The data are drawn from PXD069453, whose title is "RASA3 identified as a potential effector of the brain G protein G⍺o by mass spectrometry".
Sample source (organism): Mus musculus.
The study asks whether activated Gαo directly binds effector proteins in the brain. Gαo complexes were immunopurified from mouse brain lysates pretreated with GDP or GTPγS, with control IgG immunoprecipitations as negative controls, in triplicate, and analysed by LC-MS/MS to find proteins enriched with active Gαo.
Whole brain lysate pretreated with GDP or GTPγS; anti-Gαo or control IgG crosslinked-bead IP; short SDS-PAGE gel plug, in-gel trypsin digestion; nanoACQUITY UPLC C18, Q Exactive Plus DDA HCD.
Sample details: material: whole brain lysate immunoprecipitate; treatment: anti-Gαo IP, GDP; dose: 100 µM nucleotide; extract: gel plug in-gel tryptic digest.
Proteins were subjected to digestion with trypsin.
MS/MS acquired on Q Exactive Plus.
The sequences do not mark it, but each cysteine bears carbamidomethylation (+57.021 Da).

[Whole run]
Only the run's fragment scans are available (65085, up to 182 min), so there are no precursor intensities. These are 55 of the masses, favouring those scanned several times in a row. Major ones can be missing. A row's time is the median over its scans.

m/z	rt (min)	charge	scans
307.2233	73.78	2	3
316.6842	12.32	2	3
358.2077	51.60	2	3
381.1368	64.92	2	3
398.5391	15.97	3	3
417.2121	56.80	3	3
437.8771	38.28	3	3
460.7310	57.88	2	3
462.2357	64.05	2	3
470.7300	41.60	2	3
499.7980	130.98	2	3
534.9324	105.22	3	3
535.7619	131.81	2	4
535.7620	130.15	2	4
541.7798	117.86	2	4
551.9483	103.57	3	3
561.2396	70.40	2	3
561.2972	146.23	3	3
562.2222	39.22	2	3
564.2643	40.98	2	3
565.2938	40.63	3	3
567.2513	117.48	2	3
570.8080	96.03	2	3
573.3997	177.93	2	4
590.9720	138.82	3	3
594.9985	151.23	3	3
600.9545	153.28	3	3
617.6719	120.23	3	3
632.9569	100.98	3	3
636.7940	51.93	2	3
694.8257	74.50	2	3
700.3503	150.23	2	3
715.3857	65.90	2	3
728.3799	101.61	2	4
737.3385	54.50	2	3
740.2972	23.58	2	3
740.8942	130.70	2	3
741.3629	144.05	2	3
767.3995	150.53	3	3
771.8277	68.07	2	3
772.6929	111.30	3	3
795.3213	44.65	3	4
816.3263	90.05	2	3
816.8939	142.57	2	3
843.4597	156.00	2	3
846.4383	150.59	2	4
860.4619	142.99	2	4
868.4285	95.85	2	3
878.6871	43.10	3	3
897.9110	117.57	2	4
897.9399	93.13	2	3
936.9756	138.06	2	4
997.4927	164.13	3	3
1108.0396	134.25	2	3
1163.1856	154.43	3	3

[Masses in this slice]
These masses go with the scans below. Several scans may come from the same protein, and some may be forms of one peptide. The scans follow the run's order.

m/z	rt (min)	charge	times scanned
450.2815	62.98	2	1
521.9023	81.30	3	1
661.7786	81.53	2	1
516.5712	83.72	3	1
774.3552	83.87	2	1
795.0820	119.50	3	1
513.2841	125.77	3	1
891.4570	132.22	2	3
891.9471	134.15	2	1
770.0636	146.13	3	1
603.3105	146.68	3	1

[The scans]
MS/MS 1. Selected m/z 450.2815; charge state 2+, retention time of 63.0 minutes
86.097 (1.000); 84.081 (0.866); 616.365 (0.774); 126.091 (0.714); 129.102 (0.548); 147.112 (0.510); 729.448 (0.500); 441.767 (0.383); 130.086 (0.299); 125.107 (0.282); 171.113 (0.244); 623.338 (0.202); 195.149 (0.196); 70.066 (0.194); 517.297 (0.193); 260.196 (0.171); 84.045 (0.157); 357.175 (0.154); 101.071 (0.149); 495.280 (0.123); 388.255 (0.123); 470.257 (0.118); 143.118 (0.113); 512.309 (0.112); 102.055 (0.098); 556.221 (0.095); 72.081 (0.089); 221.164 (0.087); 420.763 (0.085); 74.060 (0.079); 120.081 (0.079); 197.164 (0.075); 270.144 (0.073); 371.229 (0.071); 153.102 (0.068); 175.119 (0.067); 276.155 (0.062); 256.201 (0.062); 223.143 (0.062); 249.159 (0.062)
Ion assignments: 86.097 imm(L/I), 84.081 imm(K-NH3), 616.365 y5, 129.102 y1-H2O, 147.112 y1, 729.448 y6, 441.767 p-NH3++, 130.086 y1-NH3, 171.113 b1, 623.338 b5-NH3, 517.297 y4, 260.196 y2, 84.045 imm(E-H2O), 357.175 internal VEQ, 101.071 imm(Q), 495.280 b4-NH3, 388.255 y3, 470.257 internal LVEQ, 143.118 a1, 512.309 b4, 102.055 imm(E), 72.081 imm(V), 371.229 y3-NH3, 256.201 a2
Top hit: [+42.0106]-KLVEQLK - 0.90

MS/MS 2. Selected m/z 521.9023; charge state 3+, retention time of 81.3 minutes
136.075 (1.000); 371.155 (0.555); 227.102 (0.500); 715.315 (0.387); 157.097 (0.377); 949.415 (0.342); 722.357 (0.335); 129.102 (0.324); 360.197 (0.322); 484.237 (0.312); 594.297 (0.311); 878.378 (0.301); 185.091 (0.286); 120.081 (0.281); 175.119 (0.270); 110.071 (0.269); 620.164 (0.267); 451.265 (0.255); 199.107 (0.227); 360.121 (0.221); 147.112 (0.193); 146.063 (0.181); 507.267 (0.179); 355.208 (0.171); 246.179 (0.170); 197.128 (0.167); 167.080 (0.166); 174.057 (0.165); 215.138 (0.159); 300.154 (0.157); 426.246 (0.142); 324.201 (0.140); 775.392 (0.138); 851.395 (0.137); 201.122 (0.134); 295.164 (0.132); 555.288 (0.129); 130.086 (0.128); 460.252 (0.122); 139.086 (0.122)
Ion assignments: 136.075 imm(Y), 371.155 b4, 715.315 y6, 157.097 a2, 949.415 y8, 129.102 y1-H2O, 484.237 b5, 878.378 y7, 185.091 b2, 110.071 imm(H), 147.112 y1, 355.208 y3, 167.080 b2-H2O, 300.154 internal ADL, 426.246 y4, 201.122 y2-NH3, 555.288 y5, 130.086 y1-NH3
Top hit: [+42.0106]-AAADLMAYCEAHAK - 0.90

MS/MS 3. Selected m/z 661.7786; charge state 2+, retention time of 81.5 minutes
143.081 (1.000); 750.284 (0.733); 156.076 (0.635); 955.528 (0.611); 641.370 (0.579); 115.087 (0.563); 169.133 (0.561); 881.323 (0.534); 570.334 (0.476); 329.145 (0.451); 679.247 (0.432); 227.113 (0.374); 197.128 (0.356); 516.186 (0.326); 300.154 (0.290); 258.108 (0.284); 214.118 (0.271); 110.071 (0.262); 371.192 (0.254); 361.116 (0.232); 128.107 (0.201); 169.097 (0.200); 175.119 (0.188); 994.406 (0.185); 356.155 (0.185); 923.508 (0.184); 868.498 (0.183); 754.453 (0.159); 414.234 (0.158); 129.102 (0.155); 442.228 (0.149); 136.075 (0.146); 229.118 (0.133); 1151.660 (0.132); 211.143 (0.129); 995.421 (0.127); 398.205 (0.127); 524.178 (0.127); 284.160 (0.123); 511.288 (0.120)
Ion assignments: 143.081 b2, 750.284 y6, 156.076 y1, 115.087 a2, 881.323 y7, 329.145 b4, 679.247 y5, 227.113 y2, 516.186 y4, 300.154 internal ADL, 258.108 internal AAD, 214.118 b3, 110.071 imm(H), 371.192 internal AADL, 361.116 internal CEA, 994.406 y8, 356.155 y3, 414.234 a5, 442.228 b5, 136.075 imm(Y), 229.118 internal DL, 524.178 internal AYCE
Top hit: AAADLMAYCEAH - 0.99

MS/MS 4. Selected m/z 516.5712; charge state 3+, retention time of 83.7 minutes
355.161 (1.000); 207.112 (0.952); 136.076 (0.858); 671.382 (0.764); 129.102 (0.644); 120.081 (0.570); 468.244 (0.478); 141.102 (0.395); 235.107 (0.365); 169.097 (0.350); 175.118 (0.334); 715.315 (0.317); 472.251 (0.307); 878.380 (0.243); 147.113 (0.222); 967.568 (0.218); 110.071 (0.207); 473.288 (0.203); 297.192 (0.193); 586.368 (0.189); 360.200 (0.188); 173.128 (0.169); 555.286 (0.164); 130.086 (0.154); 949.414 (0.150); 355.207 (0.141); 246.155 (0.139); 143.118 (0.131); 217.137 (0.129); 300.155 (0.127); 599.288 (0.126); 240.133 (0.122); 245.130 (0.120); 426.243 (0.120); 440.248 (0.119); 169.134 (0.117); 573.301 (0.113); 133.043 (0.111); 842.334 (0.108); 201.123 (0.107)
Compared with scan 2, the neutral mass is about 15.99 Da lighter. The peaks in common include scan 2's y1, y3, y4, y5, y6, y7 and y8. Moved by the same mass: scan 2's b2 to 169.097, b4 to 355.161, b5 to 468.244.
Ion assignments: 355.161 b4, 207.112 internal AY-CO, 136.076 imm(Y), 129.102 y1-H2O, 468.244 b5, 141.102 a2, 235.107 internal AY, 169.097 b2, 715.315 y6, 878.380 y7, 147.113 y1, 110.071 imm(H), 555.286 y5, 130.086 y1-NH3, 949.414 y8, 355.207 y3, 217.137 internal LM-CO, 300.155 internal ADL, 599.288 b6, 240.133 b3, 245.130 internal LM, 426.243 y4, 440.248 a5, 133.043 imm(C(cam)), 201.123 y2-NH3
Top hit: [+26.0157]-AAADLMAYCEAHAK - 0.90

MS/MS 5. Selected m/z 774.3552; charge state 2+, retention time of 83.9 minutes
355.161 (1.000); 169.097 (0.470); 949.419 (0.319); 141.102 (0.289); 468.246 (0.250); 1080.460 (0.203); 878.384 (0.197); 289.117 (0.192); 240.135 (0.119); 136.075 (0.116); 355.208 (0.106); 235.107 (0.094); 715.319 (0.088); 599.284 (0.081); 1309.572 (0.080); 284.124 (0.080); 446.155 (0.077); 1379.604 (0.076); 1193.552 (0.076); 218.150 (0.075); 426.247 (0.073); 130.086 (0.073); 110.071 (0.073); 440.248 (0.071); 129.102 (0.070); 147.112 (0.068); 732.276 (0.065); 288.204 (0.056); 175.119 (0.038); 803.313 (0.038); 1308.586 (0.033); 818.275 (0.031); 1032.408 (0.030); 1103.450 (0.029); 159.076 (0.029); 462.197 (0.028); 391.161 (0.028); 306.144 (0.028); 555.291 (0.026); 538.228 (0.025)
Same neutral mass as scan 4, in a different charge state and at about the same time. Shared peaks include scan 4's b6, y1, y3, y4, y5, y6, y7 and y8.
Ion assignments: 355.161 b4, 169.097 b2, 949.419 y8, 141.102 a2, 468.246 b5, 1080.460 y9, 878.384 y7, 240.135 b3, 136.075 imm(Y), 355.208 y3, 235.107 internal AY, 715.319 y6, 599.284 b6, 1379.604 y12, 1193.552 y10, 218.150 y2, 426.247 y4, 130.086 y1-NH3, 110.071 imm(H), 440.248 a5, 129.102 y1-H2O, 147.112 y1, 1308.586 y11, 555.291 y5
Top hit: [+26.0157]-AAADLMAYCEAHAK - 0.90

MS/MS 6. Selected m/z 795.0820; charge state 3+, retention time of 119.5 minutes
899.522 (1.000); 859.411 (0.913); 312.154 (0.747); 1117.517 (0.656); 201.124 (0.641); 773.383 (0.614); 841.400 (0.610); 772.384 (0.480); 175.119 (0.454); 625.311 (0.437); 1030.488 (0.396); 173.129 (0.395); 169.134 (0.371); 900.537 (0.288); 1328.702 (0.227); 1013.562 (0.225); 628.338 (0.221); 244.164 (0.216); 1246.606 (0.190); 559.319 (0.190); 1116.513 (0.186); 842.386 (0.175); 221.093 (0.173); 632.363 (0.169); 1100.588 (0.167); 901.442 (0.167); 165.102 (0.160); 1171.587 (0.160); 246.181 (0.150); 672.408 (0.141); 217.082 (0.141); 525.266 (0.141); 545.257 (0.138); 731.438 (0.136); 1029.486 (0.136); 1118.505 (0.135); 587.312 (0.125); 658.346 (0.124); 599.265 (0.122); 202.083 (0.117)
Ion assignments: 899.522 y9, 859.411 b7, 312.154 internal PVD, 841.400 b7-H2O, 1328.702 y13, 1013.562 y10, 244.164 y2, 842.386 b7-NH3, 632.363 y6, 1100.588 y11, 545.257 b4, 731.438 y7, 658.346 b5
Top hit: FLHM[+15.9949]LSNPVDLSNPAVISSTPK - 0.90

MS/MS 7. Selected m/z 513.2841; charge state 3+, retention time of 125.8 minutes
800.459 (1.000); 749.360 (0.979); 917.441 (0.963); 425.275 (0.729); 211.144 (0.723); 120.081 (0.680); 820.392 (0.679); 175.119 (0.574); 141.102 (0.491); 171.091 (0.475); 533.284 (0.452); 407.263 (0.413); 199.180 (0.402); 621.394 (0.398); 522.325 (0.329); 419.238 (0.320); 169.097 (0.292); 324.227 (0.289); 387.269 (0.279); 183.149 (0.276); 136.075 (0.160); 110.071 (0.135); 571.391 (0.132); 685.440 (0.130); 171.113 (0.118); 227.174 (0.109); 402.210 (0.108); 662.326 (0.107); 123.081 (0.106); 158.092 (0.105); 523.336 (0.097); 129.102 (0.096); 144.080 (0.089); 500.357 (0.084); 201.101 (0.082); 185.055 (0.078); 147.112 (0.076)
Ion assignments: 749.360 y6, 917.441 y8, 425.275 b4, 211.144 b2, 120.081 imm(F), 820.392 y7, 175.119 y1, 141.102 internal PA-CO, 533.284 y4, 407.263 b4-H2O, 199.180 internal LL-CO, 621.394 b6, 522.325 b5, 419.238 y3, 169.097 internal PA, 324.227 b3, 183.149 a2, 227.174 internal LL, 402.210 y3-NH3, 662.326 y5, 158.092 y1-NH3
Top hit: PLLTPVPASENPFR - 0.99

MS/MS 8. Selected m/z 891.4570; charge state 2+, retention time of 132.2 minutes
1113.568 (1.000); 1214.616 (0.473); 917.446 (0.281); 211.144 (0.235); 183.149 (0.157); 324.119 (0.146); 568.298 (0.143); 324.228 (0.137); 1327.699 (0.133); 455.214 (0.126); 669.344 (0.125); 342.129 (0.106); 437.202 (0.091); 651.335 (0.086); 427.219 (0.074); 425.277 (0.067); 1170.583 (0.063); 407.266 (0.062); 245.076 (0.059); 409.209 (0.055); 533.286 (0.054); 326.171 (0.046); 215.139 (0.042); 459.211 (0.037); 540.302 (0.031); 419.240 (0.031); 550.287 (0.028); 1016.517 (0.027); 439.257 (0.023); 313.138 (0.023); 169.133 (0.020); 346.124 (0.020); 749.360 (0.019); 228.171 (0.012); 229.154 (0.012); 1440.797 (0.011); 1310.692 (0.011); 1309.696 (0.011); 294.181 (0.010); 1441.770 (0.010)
Against scan 7, this peptide measures about 244.07 Da heavier. Shared peaks include scan 7's y3, y4, y6 and y8. Shifted by that mass: that scan's b2 to 455.214 (b4 here), b3 to 568.298 (b5 here), b4 to 669.344 (b6 here).
Ion assignments: 1113.568 y10, 1214.616 y11, 917.446 y8, 211.144 internal PL, 183.149 internal PL-CO, 324.119 b3-H2O, 568.298 b5, 324.228 internal PLL, 1327.699 y12, 455.214 b4, 669.344 b6, 342.129 b3, 437.202 b4-H2O, 651.335 b6-H2O, 427.219 a4, 425.277 internal PLLT, 245.076 b2, 533.286 y4, 326.171 internal DPL, 215.139 internal LT, 540.302 a5, 419.240 y3, 550.287 b5-H2O, 1016.517 y9, 439.257 internal DPLL, 749.360 y6, 1440.797 y13, 1310.692 y12-H2O M+1, 1309.696 y12-H2O, 294.181 internal PVP
Top hit: EDPLLTPVPASENPFR - 0.99

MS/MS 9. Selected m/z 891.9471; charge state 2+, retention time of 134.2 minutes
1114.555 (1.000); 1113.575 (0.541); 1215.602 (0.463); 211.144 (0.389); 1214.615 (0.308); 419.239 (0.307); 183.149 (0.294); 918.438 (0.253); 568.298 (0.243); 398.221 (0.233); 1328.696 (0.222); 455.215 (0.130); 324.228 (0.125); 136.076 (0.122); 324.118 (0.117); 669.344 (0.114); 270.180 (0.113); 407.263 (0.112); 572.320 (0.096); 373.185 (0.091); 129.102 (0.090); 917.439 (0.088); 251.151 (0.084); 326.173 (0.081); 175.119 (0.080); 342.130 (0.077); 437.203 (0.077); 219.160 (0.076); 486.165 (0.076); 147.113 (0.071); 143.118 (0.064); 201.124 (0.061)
Relative to scan 8, this peptide measures about 0.98 Da heavier. Recurring here: that scan's b3, b4, b5, b6 and y3. Moved by the same mass: scan 8's y8 to 918.438, y10 to 1114.555, y11 to 1215.602, y12 to 1328.696.
Ion assignments: 1114.555 y10, 1215.602 y11, 211.144 internal PL, 419.239 y3, 183.149 internal PL-CO, 918.438 y8, 568.298 b5, 1328.696 y12, 455.215 b4, 324.228 internal PLL, 324.118 b3-H2O, 669.344 b6, 326.173 internal DPL, 175.119 y1, 342.130 b3, 437.203 b4-H2O
Top hit: EDPLLTPVPASEN[+0.9840]PFR - 0.80; alternatively something else - 0.20

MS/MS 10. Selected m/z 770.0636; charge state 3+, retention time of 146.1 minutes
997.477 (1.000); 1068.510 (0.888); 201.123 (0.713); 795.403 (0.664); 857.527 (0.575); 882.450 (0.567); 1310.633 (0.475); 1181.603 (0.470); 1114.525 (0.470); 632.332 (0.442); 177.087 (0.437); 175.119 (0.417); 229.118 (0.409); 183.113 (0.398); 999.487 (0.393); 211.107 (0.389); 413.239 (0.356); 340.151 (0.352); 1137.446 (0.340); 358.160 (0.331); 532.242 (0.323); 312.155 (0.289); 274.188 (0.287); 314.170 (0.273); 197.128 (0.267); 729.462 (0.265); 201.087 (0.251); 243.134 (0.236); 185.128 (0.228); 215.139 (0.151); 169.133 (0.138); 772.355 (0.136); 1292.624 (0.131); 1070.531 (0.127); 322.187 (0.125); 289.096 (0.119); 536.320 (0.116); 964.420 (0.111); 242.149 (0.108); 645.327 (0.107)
Ion assignments: 795.403 y6, 1310.633 y11, 1114.525 y9, 632.332 y5, 175.119 y1, 999.487 y8, 413.239 b4, 312.155 internal PVD, 274.188 y2, 314.170 b3, 185.128 b2, 1292.624 y11-H2O
Top hit: AIEVLQSSGLPVDGFYTQEVR - 0.99

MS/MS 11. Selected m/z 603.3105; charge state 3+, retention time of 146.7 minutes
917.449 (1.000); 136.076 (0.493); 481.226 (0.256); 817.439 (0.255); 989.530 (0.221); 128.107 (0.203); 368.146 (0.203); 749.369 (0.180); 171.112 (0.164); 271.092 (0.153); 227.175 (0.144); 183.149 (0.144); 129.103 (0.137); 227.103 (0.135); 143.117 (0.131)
Ion assignments: 917.449 y8, 481.226 b4, 368.146 b3, 749.369 y6, 271.092 b2, 227.175 internal LL
Top hit: [+26.0157]-EDPLLTPVPASENPFR - 0.40; alternatively something else - 0.60

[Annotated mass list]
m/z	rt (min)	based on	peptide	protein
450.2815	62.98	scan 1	[+42.0106]-KLVEQLK	Gng2 (or a close relative)
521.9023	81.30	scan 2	[+42.0106]-AAADLMAYCEAHAK	Gng2
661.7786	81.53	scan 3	AAADLMAYCEAH	Gng2
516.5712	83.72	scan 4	[+26.0157]-AAADLMAYCEAHAK	Gng2
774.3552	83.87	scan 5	[+26.0157]-AAADLMAYCEAHAK	Gng2
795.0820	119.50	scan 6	FLHM[+15.9949]LSNPVDLSNPAVISSTPK	Ralgapb
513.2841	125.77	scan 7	PLLTPVPASENPFR	Gng2
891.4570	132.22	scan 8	EDPLLTPVPASENPFR	Gng2
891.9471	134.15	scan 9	EDPLLTPVPASEN[+0.9840]PFR (uncertain)	Gng2, if the peptide is right
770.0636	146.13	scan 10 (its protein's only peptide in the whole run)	AIEVLQSSGLPVDGFYTQEVR	Ntpcr (rests on one peptide)
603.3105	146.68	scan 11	[+26.0157]-EDPLLTPVPASENPFR (only a guess)	Gng2, if the peptide is right

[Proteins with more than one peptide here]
- Scans 1, 2, 3, 4, 5, 7 and 8: 5 peptides of Guanine nucleotide-binding protein G(I)/G(S)/G(O) subunit gamma-2 (Gng2, P63213). These scans cover residues 14-20 and 33-62 of its 71 residues. 1 of the peptides could also come from a close relative. Scans 9 and 11 may belong here too.